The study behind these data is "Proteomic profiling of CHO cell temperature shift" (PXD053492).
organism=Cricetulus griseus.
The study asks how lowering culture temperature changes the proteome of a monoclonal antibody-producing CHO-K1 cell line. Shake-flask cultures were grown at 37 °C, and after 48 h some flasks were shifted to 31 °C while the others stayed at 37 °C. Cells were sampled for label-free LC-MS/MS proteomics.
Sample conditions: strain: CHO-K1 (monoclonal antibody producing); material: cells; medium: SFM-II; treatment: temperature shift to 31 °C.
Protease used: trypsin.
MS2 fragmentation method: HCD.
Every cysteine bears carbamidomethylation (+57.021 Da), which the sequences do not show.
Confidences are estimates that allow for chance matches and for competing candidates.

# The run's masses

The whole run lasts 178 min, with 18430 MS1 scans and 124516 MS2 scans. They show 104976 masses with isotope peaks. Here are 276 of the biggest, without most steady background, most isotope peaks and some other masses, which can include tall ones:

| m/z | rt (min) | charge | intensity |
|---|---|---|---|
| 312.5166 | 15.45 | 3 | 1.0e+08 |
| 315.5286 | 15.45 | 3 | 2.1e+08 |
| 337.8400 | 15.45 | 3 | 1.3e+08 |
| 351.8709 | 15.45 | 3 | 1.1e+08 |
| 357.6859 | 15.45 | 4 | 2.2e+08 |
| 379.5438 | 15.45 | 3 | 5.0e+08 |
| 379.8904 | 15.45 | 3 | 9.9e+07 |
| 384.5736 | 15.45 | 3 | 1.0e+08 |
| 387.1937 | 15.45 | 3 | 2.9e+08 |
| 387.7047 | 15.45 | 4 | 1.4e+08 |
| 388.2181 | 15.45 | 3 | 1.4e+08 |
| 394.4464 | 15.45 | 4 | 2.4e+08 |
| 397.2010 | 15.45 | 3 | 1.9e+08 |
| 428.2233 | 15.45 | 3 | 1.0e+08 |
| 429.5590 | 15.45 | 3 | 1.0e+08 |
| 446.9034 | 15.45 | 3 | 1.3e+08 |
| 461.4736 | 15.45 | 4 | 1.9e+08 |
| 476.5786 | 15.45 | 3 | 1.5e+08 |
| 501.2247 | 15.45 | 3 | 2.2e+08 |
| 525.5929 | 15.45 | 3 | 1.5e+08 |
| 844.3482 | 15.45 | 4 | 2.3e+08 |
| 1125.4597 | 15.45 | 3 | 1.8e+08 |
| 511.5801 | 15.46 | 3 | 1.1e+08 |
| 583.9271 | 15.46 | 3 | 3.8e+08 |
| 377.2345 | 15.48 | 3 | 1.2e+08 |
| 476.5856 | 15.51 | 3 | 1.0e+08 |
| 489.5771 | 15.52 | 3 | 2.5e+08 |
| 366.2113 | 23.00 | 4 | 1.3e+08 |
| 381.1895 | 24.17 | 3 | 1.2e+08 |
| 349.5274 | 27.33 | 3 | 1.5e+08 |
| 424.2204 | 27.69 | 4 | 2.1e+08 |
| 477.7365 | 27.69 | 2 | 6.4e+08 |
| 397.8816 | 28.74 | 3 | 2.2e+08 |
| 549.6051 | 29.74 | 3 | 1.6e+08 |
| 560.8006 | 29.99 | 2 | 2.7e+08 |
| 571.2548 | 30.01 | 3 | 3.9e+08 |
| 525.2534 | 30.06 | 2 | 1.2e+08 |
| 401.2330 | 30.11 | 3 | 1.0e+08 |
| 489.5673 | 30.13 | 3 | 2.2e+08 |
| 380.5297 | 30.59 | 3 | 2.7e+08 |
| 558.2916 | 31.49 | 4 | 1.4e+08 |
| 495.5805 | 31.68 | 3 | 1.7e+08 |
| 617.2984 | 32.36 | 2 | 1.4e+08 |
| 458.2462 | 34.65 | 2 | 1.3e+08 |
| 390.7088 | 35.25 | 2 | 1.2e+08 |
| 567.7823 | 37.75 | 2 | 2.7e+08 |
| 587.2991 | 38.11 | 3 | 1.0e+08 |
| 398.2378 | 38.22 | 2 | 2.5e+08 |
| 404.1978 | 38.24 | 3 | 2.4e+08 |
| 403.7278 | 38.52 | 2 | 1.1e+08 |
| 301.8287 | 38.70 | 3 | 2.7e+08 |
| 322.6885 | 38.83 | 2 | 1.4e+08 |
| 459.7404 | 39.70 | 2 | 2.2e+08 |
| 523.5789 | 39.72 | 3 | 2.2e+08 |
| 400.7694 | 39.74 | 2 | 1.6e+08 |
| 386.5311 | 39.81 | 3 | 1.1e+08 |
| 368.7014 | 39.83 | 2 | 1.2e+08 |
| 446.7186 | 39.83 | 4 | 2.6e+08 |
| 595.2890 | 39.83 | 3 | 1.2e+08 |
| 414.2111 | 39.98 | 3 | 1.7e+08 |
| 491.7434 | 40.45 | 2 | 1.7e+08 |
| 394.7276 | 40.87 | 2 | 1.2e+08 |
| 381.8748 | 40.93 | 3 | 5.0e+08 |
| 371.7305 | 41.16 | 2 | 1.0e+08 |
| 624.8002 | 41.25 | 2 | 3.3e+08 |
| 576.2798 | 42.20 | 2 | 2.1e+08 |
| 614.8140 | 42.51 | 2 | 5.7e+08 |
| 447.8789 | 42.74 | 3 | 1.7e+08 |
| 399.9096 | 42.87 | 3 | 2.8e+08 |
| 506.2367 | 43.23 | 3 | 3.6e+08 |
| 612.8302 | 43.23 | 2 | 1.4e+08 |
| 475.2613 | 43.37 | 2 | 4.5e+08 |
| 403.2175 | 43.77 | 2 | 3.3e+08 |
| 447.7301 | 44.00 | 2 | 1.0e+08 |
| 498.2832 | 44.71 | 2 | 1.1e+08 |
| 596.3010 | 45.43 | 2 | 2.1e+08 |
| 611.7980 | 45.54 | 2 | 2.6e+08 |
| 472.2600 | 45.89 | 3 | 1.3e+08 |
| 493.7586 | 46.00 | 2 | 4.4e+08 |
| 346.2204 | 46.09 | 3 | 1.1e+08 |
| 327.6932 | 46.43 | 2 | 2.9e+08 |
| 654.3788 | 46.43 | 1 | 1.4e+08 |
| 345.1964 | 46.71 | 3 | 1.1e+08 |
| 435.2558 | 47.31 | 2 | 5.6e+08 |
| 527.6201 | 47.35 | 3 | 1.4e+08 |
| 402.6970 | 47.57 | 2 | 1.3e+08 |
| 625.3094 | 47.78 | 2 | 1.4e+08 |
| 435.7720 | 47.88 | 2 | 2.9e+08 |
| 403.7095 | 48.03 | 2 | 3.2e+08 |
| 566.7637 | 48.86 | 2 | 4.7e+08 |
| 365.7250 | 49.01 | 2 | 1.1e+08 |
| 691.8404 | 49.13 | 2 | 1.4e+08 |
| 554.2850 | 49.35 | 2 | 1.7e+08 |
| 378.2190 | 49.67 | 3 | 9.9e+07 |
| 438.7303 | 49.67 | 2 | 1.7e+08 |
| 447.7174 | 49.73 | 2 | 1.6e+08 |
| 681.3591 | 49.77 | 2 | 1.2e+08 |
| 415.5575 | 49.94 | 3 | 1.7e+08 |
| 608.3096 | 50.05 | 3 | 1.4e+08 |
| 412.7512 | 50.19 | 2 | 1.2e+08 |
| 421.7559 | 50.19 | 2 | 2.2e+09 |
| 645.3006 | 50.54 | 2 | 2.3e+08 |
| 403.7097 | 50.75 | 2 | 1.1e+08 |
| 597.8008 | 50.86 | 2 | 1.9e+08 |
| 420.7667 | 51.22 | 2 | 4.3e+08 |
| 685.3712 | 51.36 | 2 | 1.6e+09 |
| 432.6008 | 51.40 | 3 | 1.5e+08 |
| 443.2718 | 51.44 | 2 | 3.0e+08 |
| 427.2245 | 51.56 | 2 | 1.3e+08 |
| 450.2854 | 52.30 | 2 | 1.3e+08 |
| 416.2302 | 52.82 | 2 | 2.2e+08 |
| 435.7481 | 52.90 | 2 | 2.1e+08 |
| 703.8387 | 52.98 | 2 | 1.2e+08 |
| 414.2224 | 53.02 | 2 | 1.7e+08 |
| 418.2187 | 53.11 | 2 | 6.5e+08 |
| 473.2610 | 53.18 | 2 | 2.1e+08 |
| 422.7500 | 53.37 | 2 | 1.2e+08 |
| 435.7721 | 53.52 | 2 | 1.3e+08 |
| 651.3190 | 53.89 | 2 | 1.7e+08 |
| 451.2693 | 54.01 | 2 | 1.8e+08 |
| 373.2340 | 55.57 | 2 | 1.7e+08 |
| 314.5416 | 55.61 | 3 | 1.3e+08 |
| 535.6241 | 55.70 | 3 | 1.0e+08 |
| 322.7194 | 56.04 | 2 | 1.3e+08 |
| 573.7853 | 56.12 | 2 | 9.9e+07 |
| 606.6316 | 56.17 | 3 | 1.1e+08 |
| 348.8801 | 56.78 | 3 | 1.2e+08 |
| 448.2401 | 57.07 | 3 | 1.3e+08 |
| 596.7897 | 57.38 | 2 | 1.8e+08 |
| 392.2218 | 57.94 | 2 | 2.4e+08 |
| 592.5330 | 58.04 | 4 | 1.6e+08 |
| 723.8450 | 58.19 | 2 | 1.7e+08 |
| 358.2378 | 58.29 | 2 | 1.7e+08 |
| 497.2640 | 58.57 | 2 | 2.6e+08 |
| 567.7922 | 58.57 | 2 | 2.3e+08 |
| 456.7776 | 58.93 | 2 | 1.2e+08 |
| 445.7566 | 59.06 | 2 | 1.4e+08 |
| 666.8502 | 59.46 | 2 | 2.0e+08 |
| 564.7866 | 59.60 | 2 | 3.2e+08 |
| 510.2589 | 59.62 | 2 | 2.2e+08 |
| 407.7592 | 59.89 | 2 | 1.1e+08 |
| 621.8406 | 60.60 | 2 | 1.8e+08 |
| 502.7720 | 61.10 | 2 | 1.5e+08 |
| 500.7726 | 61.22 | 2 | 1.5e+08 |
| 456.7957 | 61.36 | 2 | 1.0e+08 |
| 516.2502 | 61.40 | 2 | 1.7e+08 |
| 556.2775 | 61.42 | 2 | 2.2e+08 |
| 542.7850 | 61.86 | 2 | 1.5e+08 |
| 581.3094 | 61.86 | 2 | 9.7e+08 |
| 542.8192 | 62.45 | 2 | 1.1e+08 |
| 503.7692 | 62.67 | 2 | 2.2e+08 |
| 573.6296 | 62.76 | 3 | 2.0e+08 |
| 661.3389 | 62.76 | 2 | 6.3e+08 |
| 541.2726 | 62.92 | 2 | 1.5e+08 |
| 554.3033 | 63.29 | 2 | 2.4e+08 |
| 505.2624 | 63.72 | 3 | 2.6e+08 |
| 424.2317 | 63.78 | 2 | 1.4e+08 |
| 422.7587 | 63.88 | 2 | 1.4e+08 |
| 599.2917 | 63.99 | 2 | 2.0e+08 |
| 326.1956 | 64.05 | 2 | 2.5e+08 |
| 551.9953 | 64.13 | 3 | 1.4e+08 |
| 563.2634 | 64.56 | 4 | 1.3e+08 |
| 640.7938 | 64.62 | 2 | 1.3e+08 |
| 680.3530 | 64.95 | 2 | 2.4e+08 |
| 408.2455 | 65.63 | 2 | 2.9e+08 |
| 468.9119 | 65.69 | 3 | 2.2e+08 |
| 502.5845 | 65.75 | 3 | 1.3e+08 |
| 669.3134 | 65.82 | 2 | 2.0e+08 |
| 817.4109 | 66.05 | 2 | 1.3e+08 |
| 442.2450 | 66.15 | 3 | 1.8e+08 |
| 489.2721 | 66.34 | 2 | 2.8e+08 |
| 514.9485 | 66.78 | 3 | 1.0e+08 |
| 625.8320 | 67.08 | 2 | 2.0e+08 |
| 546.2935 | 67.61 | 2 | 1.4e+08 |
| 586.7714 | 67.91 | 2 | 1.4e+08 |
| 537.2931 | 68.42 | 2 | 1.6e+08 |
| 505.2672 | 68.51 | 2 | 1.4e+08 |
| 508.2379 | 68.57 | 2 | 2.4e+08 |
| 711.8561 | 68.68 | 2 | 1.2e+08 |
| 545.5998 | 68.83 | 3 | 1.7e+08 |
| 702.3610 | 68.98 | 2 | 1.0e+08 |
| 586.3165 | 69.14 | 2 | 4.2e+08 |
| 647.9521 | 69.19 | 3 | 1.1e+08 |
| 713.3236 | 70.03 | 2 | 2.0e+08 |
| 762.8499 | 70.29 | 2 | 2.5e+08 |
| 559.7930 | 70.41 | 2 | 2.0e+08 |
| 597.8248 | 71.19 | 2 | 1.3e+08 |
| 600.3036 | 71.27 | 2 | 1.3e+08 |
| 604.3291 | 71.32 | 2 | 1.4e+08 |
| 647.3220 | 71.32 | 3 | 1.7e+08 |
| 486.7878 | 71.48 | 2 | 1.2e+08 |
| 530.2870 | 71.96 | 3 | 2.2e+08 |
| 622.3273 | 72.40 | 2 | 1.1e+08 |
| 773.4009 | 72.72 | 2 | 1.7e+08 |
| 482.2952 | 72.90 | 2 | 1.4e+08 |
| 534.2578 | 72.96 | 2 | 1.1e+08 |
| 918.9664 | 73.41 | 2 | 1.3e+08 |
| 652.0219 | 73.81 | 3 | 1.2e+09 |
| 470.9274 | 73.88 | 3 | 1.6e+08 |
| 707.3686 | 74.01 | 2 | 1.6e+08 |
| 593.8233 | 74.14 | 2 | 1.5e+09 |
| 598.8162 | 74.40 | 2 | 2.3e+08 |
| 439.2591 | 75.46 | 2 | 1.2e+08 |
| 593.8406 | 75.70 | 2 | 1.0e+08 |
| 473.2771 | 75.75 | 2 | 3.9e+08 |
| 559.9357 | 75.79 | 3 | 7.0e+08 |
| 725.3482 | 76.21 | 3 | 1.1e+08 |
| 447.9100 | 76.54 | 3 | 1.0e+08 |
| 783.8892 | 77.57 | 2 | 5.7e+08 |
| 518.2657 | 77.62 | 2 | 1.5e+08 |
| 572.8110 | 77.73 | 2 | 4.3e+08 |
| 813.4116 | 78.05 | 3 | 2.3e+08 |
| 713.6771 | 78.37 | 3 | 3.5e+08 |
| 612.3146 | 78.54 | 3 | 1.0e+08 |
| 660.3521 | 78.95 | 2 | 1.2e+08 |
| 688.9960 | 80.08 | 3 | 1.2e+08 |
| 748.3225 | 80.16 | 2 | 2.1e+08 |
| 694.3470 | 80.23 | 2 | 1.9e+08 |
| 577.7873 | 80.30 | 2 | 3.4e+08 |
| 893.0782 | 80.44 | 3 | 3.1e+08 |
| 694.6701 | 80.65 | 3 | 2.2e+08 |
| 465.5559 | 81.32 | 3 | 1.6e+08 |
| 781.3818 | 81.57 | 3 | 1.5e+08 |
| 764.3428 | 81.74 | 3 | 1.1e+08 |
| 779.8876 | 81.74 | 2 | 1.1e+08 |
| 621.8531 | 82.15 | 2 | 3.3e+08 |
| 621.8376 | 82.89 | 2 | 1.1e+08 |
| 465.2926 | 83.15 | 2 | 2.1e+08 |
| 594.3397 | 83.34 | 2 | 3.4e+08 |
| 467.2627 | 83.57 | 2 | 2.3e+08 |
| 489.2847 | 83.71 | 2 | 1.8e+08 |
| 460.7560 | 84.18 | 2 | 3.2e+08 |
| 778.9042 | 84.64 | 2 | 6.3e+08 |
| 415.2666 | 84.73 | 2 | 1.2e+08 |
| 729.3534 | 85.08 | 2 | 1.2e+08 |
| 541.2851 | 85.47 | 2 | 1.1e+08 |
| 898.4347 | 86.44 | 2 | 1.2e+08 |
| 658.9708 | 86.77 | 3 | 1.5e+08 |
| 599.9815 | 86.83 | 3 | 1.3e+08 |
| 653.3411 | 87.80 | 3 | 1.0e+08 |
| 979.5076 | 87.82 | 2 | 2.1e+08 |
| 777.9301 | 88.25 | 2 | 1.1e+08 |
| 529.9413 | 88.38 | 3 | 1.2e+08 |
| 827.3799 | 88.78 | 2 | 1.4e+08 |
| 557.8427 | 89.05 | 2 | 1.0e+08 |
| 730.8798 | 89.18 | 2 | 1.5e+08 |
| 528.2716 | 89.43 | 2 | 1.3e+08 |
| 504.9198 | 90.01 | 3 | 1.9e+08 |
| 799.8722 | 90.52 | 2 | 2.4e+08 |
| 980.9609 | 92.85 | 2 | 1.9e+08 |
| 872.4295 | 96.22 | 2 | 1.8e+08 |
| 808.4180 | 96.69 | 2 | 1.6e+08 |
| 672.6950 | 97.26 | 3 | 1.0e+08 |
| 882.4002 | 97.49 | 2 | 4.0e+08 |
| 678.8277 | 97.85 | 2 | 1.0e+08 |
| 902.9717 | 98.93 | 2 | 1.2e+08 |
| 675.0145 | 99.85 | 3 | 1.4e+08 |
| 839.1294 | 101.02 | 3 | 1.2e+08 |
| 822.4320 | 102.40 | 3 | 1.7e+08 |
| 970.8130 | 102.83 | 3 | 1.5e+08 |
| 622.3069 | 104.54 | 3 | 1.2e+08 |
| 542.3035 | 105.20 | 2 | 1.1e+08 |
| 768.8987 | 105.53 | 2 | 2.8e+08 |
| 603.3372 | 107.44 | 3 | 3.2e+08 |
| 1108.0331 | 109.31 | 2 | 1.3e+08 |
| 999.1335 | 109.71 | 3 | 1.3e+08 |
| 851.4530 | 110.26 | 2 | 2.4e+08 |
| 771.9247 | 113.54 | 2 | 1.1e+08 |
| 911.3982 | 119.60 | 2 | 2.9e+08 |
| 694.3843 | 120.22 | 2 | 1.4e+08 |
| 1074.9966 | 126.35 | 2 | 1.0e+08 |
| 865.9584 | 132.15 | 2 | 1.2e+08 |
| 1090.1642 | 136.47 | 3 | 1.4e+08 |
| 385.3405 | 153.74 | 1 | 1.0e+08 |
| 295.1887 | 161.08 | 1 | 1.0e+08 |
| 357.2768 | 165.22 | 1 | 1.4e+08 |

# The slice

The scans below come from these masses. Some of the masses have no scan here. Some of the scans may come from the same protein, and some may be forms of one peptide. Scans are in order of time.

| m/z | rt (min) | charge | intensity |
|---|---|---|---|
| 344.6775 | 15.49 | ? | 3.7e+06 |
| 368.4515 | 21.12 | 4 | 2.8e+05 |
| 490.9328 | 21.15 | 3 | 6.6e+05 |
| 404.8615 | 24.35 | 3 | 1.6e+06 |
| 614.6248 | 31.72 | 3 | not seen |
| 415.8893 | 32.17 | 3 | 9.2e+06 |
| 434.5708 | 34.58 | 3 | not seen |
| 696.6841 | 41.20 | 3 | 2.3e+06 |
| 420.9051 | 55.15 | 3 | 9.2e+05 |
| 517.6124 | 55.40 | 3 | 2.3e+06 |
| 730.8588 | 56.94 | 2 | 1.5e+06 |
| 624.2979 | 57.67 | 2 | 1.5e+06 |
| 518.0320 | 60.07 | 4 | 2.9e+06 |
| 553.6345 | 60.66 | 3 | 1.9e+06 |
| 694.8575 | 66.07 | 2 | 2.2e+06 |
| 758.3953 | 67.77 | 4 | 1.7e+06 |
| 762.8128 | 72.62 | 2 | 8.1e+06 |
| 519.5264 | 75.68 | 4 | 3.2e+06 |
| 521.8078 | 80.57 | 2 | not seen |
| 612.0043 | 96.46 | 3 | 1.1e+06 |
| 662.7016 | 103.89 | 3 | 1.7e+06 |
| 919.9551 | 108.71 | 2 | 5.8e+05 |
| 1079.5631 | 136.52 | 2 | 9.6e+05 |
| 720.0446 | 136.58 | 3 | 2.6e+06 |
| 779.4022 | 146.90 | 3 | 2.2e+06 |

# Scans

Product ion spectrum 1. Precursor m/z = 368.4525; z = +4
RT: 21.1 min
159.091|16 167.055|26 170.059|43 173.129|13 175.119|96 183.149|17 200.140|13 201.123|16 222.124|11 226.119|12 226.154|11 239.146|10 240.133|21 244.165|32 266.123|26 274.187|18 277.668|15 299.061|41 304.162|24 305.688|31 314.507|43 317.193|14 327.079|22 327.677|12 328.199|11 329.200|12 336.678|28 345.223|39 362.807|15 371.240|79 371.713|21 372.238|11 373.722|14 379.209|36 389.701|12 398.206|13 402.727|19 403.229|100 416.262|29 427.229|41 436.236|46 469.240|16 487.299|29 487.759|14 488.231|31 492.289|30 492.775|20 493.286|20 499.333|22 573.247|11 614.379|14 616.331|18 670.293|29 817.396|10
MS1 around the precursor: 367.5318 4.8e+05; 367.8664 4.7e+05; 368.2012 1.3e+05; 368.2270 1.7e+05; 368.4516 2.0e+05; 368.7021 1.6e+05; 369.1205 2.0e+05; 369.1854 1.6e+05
Peptide call: AKGETLEDQKPVR [99%]
Marked peaks: 175.119 = y1, 200.140 = b2, 239.146 = b3-H2O, 240.133 = b3-NH3, 274.187 = y2, 305.688 = y5-NH3²⁺, 371.240 = y3, 371.713 = y6²⁺, 427.229 = y7-H2O²⁺, 436.236 = y7²⁺, 469.240 = b5-H2O, 492.775 = y8²⁺, 499.333 = y4

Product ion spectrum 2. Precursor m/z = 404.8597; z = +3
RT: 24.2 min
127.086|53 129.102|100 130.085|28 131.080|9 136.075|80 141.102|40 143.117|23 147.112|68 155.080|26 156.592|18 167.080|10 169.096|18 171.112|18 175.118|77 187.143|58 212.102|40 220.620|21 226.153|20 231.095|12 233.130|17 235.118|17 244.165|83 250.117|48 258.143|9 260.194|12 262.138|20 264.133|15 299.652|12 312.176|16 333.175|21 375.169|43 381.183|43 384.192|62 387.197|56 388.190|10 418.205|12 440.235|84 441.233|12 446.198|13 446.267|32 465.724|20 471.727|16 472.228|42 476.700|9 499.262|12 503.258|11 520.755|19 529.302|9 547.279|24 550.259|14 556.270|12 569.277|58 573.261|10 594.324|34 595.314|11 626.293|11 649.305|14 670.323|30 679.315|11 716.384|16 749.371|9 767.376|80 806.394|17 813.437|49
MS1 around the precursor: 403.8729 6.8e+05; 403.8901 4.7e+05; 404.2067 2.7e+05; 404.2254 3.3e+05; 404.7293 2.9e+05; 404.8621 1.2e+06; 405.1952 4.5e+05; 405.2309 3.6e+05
Peptide call: APNYPTEGAHR [99%]
Marked peaks: 136.075 = Y immonium, 141.102 = a2, 156.592 = y2²⁺, 169.096 = b2, 175.118 = y1, 220.620 = y4²⁺, 312.176 = y2, 381.183 = y10³⁺, 384.192 = y7²⁺, 418.205 = a4, 440.235 = y4, 446.198 = b4, 465.724 = y8²⁺, 569.277 = y5, 573.261 = internal-PNYPT, 626.293 = b6-H2O, 670.323 = y6, 749.371 = y7-H2O, 767.376 = y7

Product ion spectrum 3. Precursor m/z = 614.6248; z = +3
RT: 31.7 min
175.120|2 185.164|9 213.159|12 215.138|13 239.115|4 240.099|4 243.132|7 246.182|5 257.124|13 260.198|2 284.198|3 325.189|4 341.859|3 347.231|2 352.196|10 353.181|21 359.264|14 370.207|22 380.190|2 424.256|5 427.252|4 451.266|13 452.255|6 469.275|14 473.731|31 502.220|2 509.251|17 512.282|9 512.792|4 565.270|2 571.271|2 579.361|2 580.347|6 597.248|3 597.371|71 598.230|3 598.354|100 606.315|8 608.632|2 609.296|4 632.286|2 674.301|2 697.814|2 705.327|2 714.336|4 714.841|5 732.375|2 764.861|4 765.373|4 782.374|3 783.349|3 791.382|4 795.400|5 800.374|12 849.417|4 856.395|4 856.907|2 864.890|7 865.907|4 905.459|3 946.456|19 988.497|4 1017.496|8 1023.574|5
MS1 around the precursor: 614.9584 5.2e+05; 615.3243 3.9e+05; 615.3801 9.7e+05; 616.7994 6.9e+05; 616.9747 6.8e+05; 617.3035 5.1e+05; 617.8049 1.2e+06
Peptide call: LEATHTEHQSEMTSLK [90%]
Marked peaks: 215.138 = a2, 243.132 = b2, 260.198 = y2, 347.231 = y3, 608.632 = parent-H2O³⁺, 632.286 = b11²⁺, 697.814 = b12²⁺, 705.327 = y12-H2O²⁺, 714.336 = y12²⁺, 714.841 = y12²⁺ 13C, 764.861 = y13²⁺, 782.374 = b7, 791.382 = y14-H2O²⁺, 795.400 = y7, 800.374 = y14²⁺, 856.395 = y15-NH3²⁺

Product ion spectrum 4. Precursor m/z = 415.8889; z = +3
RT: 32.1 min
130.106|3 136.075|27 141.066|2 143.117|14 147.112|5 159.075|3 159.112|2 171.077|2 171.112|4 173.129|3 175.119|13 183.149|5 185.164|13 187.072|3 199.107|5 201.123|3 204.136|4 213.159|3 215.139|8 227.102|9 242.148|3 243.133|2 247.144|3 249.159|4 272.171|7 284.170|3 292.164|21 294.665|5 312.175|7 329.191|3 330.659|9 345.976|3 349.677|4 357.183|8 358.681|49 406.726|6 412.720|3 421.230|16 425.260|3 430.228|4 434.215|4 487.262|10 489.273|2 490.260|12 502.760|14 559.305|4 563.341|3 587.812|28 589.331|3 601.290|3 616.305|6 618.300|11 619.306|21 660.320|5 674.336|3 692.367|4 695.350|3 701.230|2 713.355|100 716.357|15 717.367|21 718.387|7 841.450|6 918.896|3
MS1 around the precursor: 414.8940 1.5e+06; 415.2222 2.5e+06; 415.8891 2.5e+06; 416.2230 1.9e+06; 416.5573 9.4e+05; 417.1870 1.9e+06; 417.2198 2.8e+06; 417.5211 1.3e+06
Peptide call: AGLYKPEASGPR [99%]
Marked peaks: 136.075 = Y immonium, 141.066 = internal-AS-H2O, 143.117 = internal-GL-CO, 159.075 = internal-AS, 171.112 = internal-GL, 175.119 = y1, 199.107 = internal-PE-CO, 227.102 = internal-PE, 242.148 = b3, 272.171 = y2, 292.164 = internal-YK, 329.191 = y3, 357.183 = y7²⁺, 412.720 = y8-NH3²⁺, 421.230 = y8²⁺, 487.262 = y5, 502.760 = y9²⁺, 559.305 = y10²⁺, 587.812 = y11²⁺, 616.305 = y6, 695.350 = y7-H2O, 713.355 = y7, 841.450 = y8

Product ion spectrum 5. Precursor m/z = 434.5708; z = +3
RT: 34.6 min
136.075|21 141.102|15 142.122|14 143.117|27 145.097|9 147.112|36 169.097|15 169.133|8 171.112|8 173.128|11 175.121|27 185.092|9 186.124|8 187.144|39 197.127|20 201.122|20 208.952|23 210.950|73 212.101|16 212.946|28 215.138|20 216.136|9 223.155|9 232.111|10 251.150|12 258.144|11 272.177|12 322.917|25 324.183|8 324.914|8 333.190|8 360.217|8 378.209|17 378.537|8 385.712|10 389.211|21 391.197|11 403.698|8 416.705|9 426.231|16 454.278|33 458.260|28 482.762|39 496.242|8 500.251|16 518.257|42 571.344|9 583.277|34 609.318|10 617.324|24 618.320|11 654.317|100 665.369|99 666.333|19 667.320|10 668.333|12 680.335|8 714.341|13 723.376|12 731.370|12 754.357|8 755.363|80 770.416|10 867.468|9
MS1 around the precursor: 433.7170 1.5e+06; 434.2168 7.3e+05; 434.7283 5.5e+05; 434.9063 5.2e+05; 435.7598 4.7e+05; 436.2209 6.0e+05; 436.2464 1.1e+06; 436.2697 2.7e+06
Peptide call: SKELLNVENQK [99%]
Marked peaks: 147.112 = y1, 216.136 = b2, 258.144 = y2-NH3, 389.211 = y3, 458.260 = b4, 500.251 = y4-H2O, 518.257 = y4, 571.344 = b5, 617.324 = y5, 714.341 = y6-NH3, 731.370 = y6

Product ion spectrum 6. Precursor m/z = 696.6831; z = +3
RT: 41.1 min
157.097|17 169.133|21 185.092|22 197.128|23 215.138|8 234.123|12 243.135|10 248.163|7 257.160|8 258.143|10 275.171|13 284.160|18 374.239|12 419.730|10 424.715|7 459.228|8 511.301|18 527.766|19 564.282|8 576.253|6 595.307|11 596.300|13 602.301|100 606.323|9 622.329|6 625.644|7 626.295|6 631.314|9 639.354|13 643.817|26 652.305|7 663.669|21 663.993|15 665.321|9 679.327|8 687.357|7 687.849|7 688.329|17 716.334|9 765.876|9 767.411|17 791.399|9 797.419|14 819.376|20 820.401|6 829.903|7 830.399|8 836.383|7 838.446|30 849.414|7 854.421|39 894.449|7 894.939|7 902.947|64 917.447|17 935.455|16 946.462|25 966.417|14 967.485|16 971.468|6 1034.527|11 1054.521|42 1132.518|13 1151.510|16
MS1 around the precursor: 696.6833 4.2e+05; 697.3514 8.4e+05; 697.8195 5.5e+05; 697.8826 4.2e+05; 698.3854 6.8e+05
Peptide call: VPSPPQGQGSVSEAQQHVQK [98%]
Marked peaks: 157.097 = internal-PS-CO, 169.133 = a2, 185.092 = internal-PS, 197.128 = b2, 257.160 = y2-H2O, 258.143 = y2-NH3, 275.171 = y2, 284.160 = b3, 374.239 = y3, 419.730 = y7²⁺, 511.301 = y4, 527.766 = y9²⁺, 602.301 = y17³⁺, 606.323 = b6, 622.329 = y5-NH3, 631.314 = y18³⁺, 639.354 = y5, 767.411 = y6, 791.399 = b8, 838.446 = y7, 854.421 = y16²⁺, 902.947 = y17²⁺, 917.447 = b10-H2O, 935.455 = b10, 946.462 = y18²⁺, 967.485 = y8, 971.468 = b19²⁺, 1034.527 = b11, 1054.521 = y9

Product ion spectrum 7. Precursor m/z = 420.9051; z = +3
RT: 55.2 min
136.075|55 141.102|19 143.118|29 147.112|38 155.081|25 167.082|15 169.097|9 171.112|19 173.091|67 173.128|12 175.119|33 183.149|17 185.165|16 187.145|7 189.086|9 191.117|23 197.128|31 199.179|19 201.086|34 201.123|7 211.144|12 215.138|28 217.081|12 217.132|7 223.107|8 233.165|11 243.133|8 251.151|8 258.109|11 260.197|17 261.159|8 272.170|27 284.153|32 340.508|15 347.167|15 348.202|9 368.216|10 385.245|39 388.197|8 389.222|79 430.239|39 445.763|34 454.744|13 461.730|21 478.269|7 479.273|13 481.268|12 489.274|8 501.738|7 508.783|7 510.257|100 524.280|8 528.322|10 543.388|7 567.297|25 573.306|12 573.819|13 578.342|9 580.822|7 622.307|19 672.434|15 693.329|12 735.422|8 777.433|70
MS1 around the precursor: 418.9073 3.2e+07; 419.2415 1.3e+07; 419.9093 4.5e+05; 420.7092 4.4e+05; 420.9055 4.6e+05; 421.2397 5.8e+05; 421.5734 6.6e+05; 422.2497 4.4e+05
Peptide call: AEGILPIHPSAR [99%]
Marked peaks: 173.091 = a2, 175.119 = y1, 201.086 = b2, 258.109 = b3, 284.153 = y5²⁺, 348.202 = internal-PIH, 389.222 = y7²⁺, 430.239 = y4, 445.763 = y8²⁺, 567.297 = y5, 777.433 = y7

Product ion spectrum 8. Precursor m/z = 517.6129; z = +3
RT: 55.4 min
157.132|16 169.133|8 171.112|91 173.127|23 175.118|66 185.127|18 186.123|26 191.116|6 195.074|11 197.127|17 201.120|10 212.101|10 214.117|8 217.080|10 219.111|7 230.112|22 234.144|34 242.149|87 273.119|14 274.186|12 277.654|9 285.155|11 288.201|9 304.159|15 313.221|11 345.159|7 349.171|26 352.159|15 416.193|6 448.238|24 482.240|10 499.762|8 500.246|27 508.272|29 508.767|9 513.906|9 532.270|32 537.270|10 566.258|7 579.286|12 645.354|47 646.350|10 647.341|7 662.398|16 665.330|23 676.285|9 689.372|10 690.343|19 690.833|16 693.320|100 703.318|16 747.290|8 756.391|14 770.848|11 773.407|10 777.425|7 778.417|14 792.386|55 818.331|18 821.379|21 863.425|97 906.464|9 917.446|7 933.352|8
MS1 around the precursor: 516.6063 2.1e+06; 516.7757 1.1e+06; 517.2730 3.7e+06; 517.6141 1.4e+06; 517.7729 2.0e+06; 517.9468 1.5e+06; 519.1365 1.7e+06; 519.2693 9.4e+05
Peptide call: SLQHAQLQLEEVR [99%]
Marked peaks: 173.127 = a2, 175.118 = y1, 201.120 = b2, 274.186 = y2, 448.238 = b4-H2O, 532.270 = y4, 537.270 = b5, 645.354 = y5, 665.330 = b6, 756.391 = y6-NH3, 773.407 = y6, 778.417 = b7, 906.464 = b8
Likely interfering peptide: GLAVNMVDSK [z=2] - 171.112 = b2, 234.144 = y2, 242.149 = b3, 349.171 = y3, 693.320 = y6, 792.386 = y7, 863.425 = y8

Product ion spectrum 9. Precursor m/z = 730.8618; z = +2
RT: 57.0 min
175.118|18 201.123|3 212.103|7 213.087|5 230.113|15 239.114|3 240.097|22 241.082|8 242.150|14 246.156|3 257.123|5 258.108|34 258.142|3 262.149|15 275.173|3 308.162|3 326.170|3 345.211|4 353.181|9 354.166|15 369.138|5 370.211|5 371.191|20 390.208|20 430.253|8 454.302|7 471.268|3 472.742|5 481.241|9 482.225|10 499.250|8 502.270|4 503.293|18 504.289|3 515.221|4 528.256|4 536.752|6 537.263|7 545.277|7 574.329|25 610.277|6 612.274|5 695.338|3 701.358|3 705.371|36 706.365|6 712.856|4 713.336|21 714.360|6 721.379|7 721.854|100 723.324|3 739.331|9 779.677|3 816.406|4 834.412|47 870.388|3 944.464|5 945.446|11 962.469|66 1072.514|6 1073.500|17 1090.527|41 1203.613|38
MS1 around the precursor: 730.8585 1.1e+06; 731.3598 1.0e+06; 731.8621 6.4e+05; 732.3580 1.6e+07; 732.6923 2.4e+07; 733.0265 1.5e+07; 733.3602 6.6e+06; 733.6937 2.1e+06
Peptide call: QELQQEMALQSR [99%]
Marked peaks: 175.118 = y1, 230.113 = a2, 240.097 = b2-H2O, 241.082 = b2-NH3, 242.150 = internal-LQ, 257.123 = internal-QQ, 258.108 = b2, 262.149 = y2, 353.181 = b3-H2O, 354.166 = b3-NH3, 371.191 = b3, 390.208 = y3, 481.241 = b4-H2O, 482.225 = b4-NH3, 499.250 = b4, 503.293 = y4, 574.329 = y5, 610.277 = b5-NH3, 705.371 = y6, 721.854 = parent-H2O²⁺, 739.331 = b6-NH3, 816.406 = y7-H2O, 834.412 = y7, 944.464 = y8-H2O, 945.446 = y8-NH3, 962.469 = y8, 1072.514 = y9-H2O, 1073.500 = y9-NH3, 1090.527 = y9, 1203.613 = y10

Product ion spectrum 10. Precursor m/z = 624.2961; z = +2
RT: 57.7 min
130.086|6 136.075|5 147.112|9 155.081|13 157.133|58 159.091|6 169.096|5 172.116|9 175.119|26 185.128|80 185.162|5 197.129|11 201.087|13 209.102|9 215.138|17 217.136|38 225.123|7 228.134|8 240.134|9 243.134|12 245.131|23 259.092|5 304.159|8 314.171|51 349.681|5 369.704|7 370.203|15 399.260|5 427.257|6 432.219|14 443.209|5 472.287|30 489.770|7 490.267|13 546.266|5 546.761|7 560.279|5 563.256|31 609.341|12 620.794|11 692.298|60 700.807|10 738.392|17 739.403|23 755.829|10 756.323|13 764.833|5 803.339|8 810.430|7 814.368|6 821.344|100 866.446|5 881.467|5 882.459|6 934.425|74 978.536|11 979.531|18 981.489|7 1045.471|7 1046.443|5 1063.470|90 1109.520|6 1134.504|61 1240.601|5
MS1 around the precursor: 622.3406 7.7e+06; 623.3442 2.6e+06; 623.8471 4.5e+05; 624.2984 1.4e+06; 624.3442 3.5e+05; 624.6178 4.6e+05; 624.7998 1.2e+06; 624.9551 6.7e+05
Peptide call: IAELEEMQER [99%]
Marked peaks: 157.133 = a2, 175.119 = y1, 185.128 = b2, 201.087 = internal-AE, 215.138 = internal-EL-CO, 225.123 = internal-EL-H2O, 243.134 = internal-EL, 259.092 = internal-EE, 304.159 = y2, 314.171 = b3, 399.260 = a4, 427.257 = b4, 432.219 = y3, 563.256 = y4, 692.298 = y5, 803.339 = y6-H2O, 821.344 = y6, 934.425 = y7, 1045.471 = y8-H2O, 1046.443 = y8-NH3, 1063.470 = y8, 1134.504 = y9
Likely interfering peptide: MLVQCMQDQEHPSIR [z=3] - 245.131 = b2, 472.287 = y4, 609.341 = y5, 738.392 = y6, 866.446 = y7

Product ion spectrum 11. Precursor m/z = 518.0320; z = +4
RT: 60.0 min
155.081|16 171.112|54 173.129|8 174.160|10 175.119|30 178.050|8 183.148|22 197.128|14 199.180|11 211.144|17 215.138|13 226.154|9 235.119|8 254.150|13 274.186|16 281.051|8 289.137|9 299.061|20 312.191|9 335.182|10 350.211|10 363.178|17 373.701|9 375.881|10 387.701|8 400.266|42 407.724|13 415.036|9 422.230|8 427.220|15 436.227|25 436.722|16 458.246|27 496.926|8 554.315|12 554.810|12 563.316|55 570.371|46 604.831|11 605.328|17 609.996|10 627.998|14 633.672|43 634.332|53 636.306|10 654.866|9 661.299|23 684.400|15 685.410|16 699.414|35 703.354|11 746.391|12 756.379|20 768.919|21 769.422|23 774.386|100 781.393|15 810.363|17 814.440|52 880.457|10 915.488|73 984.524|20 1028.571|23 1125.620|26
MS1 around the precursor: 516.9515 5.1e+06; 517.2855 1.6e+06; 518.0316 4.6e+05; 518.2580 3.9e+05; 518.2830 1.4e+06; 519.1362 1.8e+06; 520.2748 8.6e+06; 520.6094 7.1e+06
Peptide call: AVAGPHPGGSLPLTDEGLPKR [98%]
Marked peaks: 155.081 = internal-GP, 171.112 = b2, 175.119 = y1, 183.148 = internal-LP-CO, 197.128 = internal-LT-H2O, 211.144 = internal-LP, 215.138 = internal-LT, 226.154 = internal-PK, 235.119 = internal-PH, 312.191 = internal-PLT, 350.211 = y6²⁺, 363.178 = internal-AGPH, 375.881 = y10³⁺, 400.266 = y3, 407.724 = y7²⁺, 427.220 = internal-PLTD, 458.246 = y8²⁺, 554.315 = y10-H2O²⁺, 563.316 = y10²⁺, 570.371 = y5, 609.996 = y18³⁺, 633.672 = y19³⁺, 654.866 = y12-NH3²⁺, 699.414 = y6, 768.919 = y15²⁺, 769.422 = y15²⁺ 13C, 814.440 = y7, 915.488 = y8, 1028.571 = y9, 1125.620 = y10

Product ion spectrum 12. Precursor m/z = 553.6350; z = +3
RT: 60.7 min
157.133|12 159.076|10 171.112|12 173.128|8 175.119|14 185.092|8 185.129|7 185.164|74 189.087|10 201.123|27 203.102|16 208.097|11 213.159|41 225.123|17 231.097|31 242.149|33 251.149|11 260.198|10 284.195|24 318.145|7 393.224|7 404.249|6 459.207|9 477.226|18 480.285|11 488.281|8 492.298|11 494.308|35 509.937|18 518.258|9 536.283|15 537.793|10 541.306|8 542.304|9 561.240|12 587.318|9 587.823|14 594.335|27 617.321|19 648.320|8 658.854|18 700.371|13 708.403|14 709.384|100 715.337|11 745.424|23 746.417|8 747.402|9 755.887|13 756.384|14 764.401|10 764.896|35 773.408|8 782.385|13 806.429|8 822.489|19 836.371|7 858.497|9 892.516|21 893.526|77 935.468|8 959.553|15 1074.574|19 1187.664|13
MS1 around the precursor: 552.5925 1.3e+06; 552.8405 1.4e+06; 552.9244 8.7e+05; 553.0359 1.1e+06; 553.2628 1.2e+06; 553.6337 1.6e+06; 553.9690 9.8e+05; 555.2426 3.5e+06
Peptide call: LQTELDTLKENNLK [99%]
Marked peaks: 225.123 = b2-NH3, 242.149 = b2, 260.198 = y2, 459.207 = internal-TELD, 480.285 = y8²⁺, 488.281 = y4, 537.793 = y9²⁺, 594.335 = y10²⁺, 617.321 = y5, 658.854 = y11²⁺, 700.371 = y12-H2O²⁺, 709.384 = y12²⁺, 745.424 = y6, 764.401 = y13-H2O²⁺, 764.896 = y13-NH3²⁺, 773.408 = y13²⁺, 858.497 = y7, 959.553 = y8, 1074.574 = y9, 1187.664 = y10

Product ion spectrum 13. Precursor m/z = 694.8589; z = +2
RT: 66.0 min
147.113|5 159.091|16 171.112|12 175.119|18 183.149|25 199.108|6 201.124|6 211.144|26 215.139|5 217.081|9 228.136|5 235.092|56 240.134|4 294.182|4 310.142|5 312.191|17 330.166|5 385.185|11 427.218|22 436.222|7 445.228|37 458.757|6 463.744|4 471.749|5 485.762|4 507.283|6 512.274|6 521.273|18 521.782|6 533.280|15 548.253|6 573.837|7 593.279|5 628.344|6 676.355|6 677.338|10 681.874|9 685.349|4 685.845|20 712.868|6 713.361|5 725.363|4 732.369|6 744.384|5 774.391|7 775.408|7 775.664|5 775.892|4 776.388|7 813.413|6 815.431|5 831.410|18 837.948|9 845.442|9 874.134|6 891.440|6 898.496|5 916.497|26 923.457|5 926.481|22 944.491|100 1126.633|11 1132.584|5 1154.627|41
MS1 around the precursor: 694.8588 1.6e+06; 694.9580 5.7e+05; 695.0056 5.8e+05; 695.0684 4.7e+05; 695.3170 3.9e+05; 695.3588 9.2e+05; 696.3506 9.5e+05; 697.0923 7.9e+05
Compared with scan 11, the neutral mass is about 680.40 Da lighter. Shared peaks include scan 11's b2. Moved by the same mass: scan 11's y8 to 235.092 (y2 here), y10 to 445.228 (y4 here).
Peptide call: AVAGPHPGGSLPLTD [99%]
Marked peaks: 171.112 = b2, 183.149 = internal-LP-CO, 201.124 = internal-SL, 211.144 = internal-LP, 215.139 = internal-LT, 217.081 = y2-H2O, 228.136 = internal-VAG, 235.092 = y2, 294.182 = internal-PLT-H2O, 312.191 = internal-PLT, 330.166 = y3-H2O, 427.218 = y4-H2O, 445.228 = y4, 463.744 = b11-H2O²⁺, 512.274 = b12-H2O²⁺, 521.273 = b12²⁺, 533.280 = b6, 628.344 = b14²⁺, 744.384 = b9, 831.410 = b10, 916.497 = a11, 926.481 = b11-H2O, 944.491 = b11, 1126.633 = a13, 1154.627 = b13

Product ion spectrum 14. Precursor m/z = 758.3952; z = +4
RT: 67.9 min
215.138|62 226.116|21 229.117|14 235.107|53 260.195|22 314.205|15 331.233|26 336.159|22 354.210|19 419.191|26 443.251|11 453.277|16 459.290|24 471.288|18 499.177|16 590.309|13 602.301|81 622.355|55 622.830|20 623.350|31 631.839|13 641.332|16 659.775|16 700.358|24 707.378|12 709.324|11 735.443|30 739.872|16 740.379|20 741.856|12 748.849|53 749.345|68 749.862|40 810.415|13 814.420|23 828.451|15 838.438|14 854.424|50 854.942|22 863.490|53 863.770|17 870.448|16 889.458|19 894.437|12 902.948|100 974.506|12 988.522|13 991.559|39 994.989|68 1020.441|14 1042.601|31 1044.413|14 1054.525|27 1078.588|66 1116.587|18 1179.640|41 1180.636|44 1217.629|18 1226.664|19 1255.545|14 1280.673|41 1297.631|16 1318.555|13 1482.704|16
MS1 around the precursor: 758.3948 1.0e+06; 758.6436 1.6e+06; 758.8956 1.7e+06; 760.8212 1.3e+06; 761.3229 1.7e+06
Compared with scan 6, the neutral mass is about 942.52 Da heavier. Shared peaks include that scan's y7, y9, y16²⁺, y17²⁺ and y17³⁺. Shifted by that mass: scan 6's b3 to 1226.664 (b11 here).
Peptide call: TLVEFPQKVPSPPQGQGSVSEAQQHVQK [90%]
Marked peaks: 215.138 = b2, 314.205 = b3, 354.210 = internal-PQK, 443.251 = b4, 453.277 = internal-PQKV, 590.309 = b5, 602.301 = y17³⁺, 741.856 = y14²⁺, 814.420 = y23³⁺, 838.438 = y7, 854.424 = y16²⁺, 894.437 = y17-NH3²⁺, 902.948 = y17²⁺, 994.989 = y19²⁺, 1042.601 = b9, 1054.525 = y9, 1226.664 = b11, 1297.631 = y12, 1482.704 = y14

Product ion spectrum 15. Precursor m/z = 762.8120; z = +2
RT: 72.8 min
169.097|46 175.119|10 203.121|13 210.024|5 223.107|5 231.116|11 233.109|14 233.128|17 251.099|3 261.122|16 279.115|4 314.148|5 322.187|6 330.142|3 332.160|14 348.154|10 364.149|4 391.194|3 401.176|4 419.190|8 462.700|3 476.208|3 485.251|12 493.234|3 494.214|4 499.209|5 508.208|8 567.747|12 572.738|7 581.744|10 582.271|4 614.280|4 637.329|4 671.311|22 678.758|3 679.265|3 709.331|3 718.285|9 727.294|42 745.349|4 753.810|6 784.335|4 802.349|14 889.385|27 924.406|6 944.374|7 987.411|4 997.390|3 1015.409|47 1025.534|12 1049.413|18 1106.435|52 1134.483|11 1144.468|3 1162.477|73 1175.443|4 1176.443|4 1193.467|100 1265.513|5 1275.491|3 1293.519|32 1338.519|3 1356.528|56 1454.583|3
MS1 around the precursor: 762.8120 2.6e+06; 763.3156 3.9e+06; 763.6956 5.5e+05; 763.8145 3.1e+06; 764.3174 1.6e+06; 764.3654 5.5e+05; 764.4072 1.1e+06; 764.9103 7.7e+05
Peptide call: APYSGCSMGEYFR [99%]
Marked peaks: 169.097 = b2, 175.119 = y1, 233.128 = internal-PY-CO, 261.122 = internal-PY, 314.148 = b3-H2O, 322.187 = y2, 330.142 = internal-PYS-H2O, 332.160 = b3, 348.154 = internal-PYS, 391.194 = a4, 401.176 = b4-H2O, 419.190 = b4, 476.208 = b5, 485.251 = y3, 671.311 = y5, 718.285 = y12-H2O²⁺, 727.294 = y12²⁺, 753.810 = parent-H2O²⁺, 784.335 = y6-H2O, 802.349 = y6, 889.385 = y7, 1049.413 = y8, 1106.435 = y9, 1176.443 = y10-NH3, 1193.467 = y10, 1338.519 = y11-H2O, 1356.528 = y11

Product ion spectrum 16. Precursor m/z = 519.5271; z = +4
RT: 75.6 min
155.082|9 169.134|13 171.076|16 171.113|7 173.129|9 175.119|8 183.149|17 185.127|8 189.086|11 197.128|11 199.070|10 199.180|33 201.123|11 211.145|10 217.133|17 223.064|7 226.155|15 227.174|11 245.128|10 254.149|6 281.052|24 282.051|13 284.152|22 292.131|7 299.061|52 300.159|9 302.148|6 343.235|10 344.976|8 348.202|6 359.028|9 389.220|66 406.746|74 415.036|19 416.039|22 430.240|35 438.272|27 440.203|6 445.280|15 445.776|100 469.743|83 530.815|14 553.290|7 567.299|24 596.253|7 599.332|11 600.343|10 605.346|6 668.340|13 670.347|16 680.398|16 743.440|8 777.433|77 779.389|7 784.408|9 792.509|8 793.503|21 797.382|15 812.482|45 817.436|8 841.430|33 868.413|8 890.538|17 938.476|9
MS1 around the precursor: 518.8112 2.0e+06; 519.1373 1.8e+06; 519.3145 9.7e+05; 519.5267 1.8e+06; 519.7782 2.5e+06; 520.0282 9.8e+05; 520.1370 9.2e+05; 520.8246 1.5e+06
Compared with scan 7, the neutral mass is about 814.39 Da heavier. Recurring here: that scan's y1, y4, y5, y5²⁺, y7 and y7²⁺.
Peptide call: ESPKPFEAEGILPIHPSAR [90%]
Marked peaks: 175.119 = y1, 189.086 = a2, 199.070 = b2-H2O, 284.152 = y5²⁺, 348.202 = internal-PIH, 389.220 = y7²⁺, 430.240 = y4, 530.815 = y10²⁺, 567.299 = y5, 668.340 = b6-H2O, 777.433 = y7, 797.382 = b7-H2O, 817.436 = y15²⁺, 868.413 = b8-H2O

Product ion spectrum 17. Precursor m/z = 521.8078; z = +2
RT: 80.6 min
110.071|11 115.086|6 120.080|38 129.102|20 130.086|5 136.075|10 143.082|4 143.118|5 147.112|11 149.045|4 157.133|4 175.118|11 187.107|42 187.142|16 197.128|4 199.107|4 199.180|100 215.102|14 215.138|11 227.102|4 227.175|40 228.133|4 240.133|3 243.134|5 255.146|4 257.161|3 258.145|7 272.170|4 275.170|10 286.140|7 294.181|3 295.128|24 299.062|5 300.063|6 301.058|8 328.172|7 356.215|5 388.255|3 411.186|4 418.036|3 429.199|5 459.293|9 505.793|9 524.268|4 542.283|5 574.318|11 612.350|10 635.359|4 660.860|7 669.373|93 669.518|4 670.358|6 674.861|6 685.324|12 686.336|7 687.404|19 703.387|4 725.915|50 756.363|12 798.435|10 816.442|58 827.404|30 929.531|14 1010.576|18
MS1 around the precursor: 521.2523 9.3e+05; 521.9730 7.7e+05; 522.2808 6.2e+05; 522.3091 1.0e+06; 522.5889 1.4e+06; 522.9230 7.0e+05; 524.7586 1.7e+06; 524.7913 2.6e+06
Peptide call: LLELDALQK [99%]
Marked peaks: 129.102 = y1-H2O, 130.086 = y1-NH3, 147.112 = y1, 199.180 = a2, 227.175 = b2, 257.161 = y2-H2O, 258.145 = y2-NH3, 275.170 = y2, 356.215 = b3, 388.255 = y3, 429.199 = internal-ELDA, 459.293 = y4, 574.318 = y5, 687.404 = y6, 798.435 = y7-H2O, 816.442 = y7, 929.531 = y8

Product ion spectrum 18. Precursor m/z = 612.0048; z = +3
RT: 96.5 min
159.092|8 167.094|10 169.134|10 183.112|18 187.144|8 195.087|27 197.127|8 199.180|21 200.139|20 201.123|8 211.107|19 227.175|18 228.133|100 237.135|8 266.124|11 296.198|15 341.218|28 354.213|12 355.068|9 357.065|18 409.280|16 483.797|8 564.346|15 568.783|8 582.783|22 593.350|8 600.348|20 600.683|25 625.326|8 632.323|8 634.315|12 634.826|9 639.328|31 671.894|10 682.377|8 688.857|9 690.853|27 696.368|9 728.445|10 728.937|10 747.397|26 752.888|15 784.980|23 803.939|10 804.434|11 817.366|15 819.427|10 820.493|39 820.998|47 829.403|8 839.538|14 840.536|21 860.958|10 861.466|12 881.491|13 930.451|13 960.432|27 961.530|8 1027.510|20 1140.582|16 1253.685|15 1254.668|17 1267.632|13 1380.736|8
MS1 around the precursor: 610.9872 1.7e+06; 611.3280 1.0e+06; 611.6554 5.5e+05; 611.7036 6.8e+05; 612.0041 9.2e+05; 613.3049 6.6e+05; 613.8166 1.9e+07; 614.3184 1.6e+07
Peptide call: INIILSETDRDPLHVV [90%]
Marked peaks: 200.139 = a2, 211.107 = b2-NH3, 228.133 = b2, 341.218 = b3, 354.213 = y3, 564.346 = y5, 634.315 = y11²⁺, 690.853 = y12²⁺, 747.397 = y13²⁺, 803.939 = y14²⁺, 804.434 = y14²⁺ 13C, 860.958 = y15²⁺, 861.466 = y15²⁺ 13C, 1267.632 = y11

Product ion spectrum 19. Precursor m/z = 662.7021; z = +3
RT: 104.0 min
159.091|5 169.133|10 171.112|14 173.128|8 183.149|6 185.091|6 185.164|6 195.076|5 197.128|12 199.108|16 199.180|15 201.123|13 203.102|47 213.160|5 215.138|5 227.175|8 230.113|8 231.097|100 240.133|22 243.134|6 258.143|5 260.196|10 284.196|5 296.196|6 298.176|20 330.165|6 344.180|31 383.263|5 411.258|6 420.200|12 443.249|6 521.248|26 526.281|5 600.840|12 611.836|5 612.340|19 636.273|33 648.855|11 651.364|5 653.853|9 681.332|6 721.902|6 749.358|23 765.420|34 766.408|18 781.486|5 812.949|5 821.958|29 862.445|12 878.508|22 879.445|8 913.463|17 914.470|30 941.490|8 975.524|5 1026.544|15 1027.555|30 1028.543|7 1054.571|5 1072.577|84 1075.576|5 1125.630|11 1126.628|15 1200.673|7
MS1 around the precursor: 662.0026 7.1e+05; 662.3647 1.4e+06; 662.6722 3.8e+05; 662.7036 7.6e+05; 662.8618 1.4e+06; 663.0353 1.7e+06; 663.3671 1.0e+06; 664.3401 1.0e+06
Peptide call: TEILSLEKPLLLDTGMGR [99%]
Marked peaks: 173.128 = internal-LS-CO, 199.180 = internal-IL-CO, 201.123 = internal-LS, 203.102 = a2, 215.138 = internal-EI-CO, 227.175 = internal-IL, 231.097 = b2, 240.133 = internal-EK-H2O, 243.134 = internal-EI, 258.143 = internal-EK, 330.165 = internal-SLE, 344.180 = b3, 420.200 = y4, 443.249 = internal-EILS, 521.248 = y5, 526.281 = b5-H2O, 600.840 = y11²⁺, 636.273 = y6, 721.902 = y13²⁺, 749.358 = y7, 765.420 = y14²⁺, 812.949 = y15-H2O²⁺, 821.958 = y15²⁺, 862.445 = y8, 878.508 = y16²⁺, 975.524 = y9, 1054.571 = y10-H2O, 1072.577 = y10, 1200.673 = y11
Likely interfering peptide: TPVLFDVYEIK [z=2] - 199.108 = b2, 260.196 = y2, 298.176 = b3, 411.258 = b4, 651.364 = y5, 913.463 = y7, 1026.544 = y8

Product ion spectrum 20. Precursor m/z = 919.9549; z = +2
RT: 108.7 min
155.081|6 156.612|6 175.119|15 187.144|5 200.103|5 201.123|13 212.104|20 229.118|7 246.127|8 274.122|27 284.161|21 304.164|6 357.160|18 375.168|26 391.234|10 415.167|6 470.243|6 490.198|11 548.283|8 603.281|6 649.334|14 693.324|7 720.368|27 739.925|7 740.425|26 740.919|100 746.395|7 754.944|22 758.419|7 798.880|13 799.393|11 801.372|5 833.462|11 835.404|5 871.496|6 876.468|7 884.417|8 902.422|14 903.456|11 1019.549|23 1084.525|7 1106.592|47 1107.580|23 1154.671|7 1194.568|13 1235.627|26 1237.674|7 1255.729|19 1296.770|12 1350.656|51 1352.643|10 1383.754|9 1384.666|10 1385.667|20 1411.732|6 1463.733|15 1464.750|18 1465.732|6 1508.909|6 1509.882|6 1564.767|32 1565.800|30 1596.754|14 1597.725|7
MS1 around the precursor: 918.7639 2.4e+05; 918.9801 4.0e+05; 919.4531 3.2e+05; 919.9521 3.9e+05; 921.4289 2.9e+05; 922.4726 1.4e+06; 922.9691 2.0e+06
Peptide call: LCTLDESVSLATMIER via the M+1 peak [99%]
Marked peaks: 175.119 = y1, 246.127 = a2, 274.122 = b2, 304.164 = y2, 357.160 = b3-H2O, 375.168 = b3, 470.243 = b4-H2O, 490.198 = internal-CTLD, 548.283 = y4, 603.281 = b5, 649.334 = y5, 720.368 = y6, 833.462 = y7, 903.456 = y8-NH3, 1019.549 = y9, 1106.592 = y10, 1235.627 = y11, 1350.656 = y12, 1463.733 = y13, 1564.767 = y14

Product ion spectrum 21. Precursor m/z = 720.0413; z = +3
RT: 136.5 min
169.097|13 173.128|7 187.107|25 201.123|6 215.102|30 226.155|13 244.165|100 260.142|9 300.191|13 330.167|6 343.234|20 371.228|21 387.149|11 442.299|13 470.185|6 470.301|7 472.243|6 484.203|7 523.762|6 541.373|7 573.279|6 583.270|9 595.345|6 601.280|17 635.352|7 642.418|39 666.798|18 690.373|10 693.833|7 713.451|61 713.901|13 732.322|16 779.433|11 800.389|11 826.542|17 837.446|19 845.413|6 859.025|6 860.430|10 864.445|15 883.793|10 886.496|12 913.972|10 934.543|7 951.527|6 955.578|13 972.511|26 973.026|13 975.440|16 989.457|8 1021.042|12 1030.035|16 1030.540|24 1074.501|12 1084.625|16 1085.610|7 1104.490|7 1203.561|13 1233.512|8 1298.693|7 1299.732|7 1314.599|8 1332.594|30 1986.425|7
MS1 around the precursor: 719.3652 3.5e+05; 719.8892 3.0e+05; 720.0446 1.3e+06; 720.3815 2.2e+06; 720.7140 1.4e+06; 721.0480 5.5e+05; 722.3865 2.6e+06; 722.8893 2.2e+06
Peptide call: VDGDTIMKDVEEIATVVVPK [90%]
Marked peaks: 173.128 = internal-TV-CO, 187.107 = a2, 201.123 = internal-TV, 215.102 = b2, 226.155 = y2-H2O, 244.165 = y2, 260.142 = internal-MK, 300.191 = internal-TVV, 330.167 = internal-DTI, 343.234 = y3, 371.228 = internal-ATVV, 387.149 = b4, 442.299 = y4, 470.185 = b5-H2O, 541.373 = y5, 583.270 = b6-H2O, 601.280 = b6, 642.418 = y6, 666.798 = b12²⁺, 713.451 = y7, 713.901 = y13²⁺, 732.322 = b7, 779.433 = y14²⁺, 800.389 = b15-H2O²⁺, 826.542 = y8, 860.430 = b8, 886.496 = y16²⁺, 955.578 = y9, 972.511 = y18²⁺, 975.440 = b9, 1021.042 = y19-H2O²⁺, 1030.035 = y19²⁺, 1030.540 = y19²⁺ 13C, 1074.501 = b10, 1084.625 = y10, 1203.561 = b11, 1314.599 = b12-H2O, 1332.594 = b12

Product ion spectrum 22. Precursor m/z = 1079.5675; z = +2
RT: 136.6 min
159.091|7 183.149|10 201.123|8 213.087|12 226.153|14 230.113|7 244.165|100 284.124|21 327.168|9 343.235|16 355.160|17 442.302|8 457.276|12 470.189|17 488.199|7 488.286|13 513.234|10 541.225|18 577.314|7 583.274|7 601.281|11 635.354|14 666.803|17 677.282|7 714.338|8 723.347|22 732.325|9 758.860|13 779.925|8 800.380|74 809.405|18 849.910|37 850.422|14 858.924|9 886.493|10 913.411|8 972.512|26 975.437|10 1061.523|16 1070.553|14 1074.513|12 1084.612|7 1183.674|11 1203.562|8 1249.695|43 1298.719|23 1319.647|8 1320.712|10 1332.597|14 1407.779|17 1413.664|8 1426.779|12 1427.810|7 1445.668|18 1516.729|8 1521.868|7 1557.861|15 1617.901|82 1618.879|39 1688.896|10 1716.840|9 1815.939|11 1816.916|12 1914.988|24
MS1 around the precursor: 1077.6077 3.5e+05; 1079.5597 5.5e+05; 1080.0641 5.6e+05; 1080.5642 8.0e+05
Same neutral mass as scan 21, at another charge and at about the same time. The peaks in common include that scan's b12, b12²⁺, y2, y3, y4, y10, y16²⁺ and y18²⁺.
Peptide call: VDGDTIMKDVEEIATVVVPK [99%]
Marked peaks: 201.123 = internal-TV, 226.153 = y2-H2O, 244.165 = y2, 343.235 = y3, 442.302 = y4, 470.189 = b5-H2O, 488.199 = b5, 583.274 = b6-H2O, 601.281 = b6, 666.803 = b12²⁺, 714.338 = b13-H2O²⁺, 723.347 = b13²⁺, 732.325 = b7, 758.860 = b14²⁺, 800.380 = b15-H2O²⁺, 849.910 = b16-H2O²⁺, 850.422 = b16-NH3²⁺, 858.924 = b16²⁺, 886.493 = y16²⁺, 972.512 = y18²⁺, 975.437 = b9, 1070.553 = parent-H2O²⁺, 1074.513 = b10, 1084.612 = y10, 1183.674 = y11, 1203.562 = b11, 1298.719 = y12, 1332.597 = b12, 1445.668 = b13, 1516.729 = b14, 1557.861 = y14, 1716.840 = b16, 1815.939 = b17, 1914.988 = b18

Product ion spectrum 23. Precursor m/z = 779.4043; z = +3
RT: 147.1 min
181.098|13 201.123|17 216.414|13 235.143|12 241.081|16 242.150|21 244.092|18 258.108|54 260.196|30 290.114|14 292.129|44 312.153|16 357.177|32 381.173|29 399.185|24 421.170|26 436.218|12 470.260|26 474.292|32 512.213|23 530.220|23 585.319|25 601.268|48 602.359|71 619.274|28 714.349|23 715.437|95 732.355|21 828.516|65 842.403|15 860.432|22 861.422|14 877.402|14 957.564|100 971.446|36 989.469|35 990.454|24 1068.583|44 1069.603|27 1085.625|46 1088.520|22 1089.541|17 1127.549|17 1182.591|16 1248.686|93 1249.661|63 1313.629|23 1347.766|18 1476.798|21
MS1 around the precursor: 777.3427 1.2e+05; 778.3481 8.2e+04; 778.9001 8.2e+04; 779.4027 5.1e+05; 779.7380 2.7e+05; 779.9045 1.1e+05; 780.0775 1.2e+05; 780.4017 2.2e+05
Peptide call: ESLSMAIQEVYQELIQDVLK [99%]
Marked peaks: 201.123 = internal-SL, 242.150 = internal-IQ, 244.092 = internal-QD, 258.108 = internal-QE, 260.196 = y2, 292.129 = internal-YQ, 312.153 = b3-H2O, 357.177 = internal-QEV, 399.185 = b4-H2O, 421.170 = internal-YQE, 470.260 = internal-IQEV, 474.292 = y4, 530.220 = b5-H2O, 585.319 = y5-NH3, 601.268 = b6-H2O, 602.359 = y5, 619.274 = b6, 714.349 = b7-H2O, 715.437 = y6, 732.355 = b7, 828.516 = y7, 842.403 = b8-H2O, 860.432 = b8, 957.564 = y8, 971.446 = b9-H2O, 989.469 = b9, 1068.583 = y9-NH3, 1085.625 = y9, 1088.520 = b10, 1248.686 = y10, 1347.766 = y11, 1476.798 = y12

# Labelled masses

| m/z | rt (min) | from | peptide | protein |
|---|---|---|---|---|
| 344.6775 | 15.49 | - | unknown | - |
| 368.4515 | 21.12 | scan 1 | AKGETLEDQKPVR | Ndufv3 |
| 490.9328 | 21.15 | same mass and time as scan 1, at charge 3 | AKGETLEDQKPVR | Ndufv3 |
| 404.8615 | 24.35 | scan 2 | APNYPTEGAHR | Nif3l1 |
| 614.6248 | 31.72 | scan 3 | LEATHTEHQSEMTSLK | Clip1 |
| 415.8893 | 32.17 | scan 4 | AGLYKPEASGPR | Ndufv3 |
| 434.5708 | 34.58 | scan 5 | SKELLNVENQK | Clip1 |
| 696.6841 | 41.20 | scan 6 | VPSPPQGQGSVSEAQQHVQK | Ndufv3 |
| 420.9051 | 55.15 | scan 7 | AEGILPIHPSAR | Ndufv3 |
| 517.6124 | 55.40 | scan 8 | SLQHAQLQLEEVR | Def6 |
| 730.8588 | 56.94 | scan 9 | QELQQEMALQSR | Def6 |
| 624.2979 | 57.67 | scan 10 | IAELEEMQER | Def6 |
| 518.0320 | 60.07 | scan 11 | AVAGPHPGGSLPLTDEGLPKR | Ndufv3 |
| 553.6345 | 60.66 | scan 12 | LQTELDTLKENNLK | Clip1 |
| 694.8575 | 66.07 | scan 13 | AVAGPHPGGSLPLTD | Ndufv3 |
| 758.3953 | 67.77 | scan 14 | TLVEFPQKVPSPPQGQGSVSEAQQHVQK | Ndufv3 |
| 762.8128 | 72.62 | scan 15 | APYSGCSMGEYFR | Atp5f1a |
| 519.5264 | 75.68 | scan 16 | ESPKPFEAEGILPIHPSAR | Ndufv3 |
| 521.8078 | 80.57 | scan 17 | LLELDALQK | Clip1 |
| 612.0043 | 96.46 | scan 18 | INIILSETDRDPLHVV | Nif3l1 |
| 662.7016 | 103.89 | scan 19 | TEILSLEKPLLLDTGMGR | Nif3l1 |
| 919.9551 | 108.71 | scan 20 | LCTLDESVSLATMIER via the M+1 peak | Nif3l1 |
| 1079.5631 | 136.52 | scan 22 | VDGDTIMKDVEEIATVVVPK | Llph |
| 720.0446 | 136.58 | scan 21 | VDGDTIMKDVEEIATVVVPK | Llph |
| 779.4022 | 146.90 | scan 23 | ESLSMAIQEVYQELIQDVLK | Def6 |

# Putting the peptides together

- Scans 1, 4, 6, 7, 11, 13, 14 and 16: 8 peptides of NADH dehydrogenase [ubiquinone] flavoprotein 3, mitochondrial (Ndufv3, G3HLE5). These scans cover residues 94-114, 119-146, 184-195, 277-295 and 361-373 of its 472 residues.
- Scans 2, 18, 19 and 20: 4 peptides of NIF3-like protein 1 (Nif3l1, G3HUK8). These scans cover residues 187-197, 264-297 and 391-406 of its 406 residues.
- Scans 3, 5, 12 and 17: 4 peptides of CAP-Gly domain-containing linker protein 1 isoform X1 (Clip1, A0A9J7GTR7). These scans cover residues 558-573, 772-780, 1874-1887 and 1895-1905 of its 2193 residues.
- Scans 8, 9, 10 and 23: 4 peptides of IRF4-binding protein (Def6, A0A9J7KDS9). These scans cover residues 204-223, 432-441 and 496-520 of its 634 residues.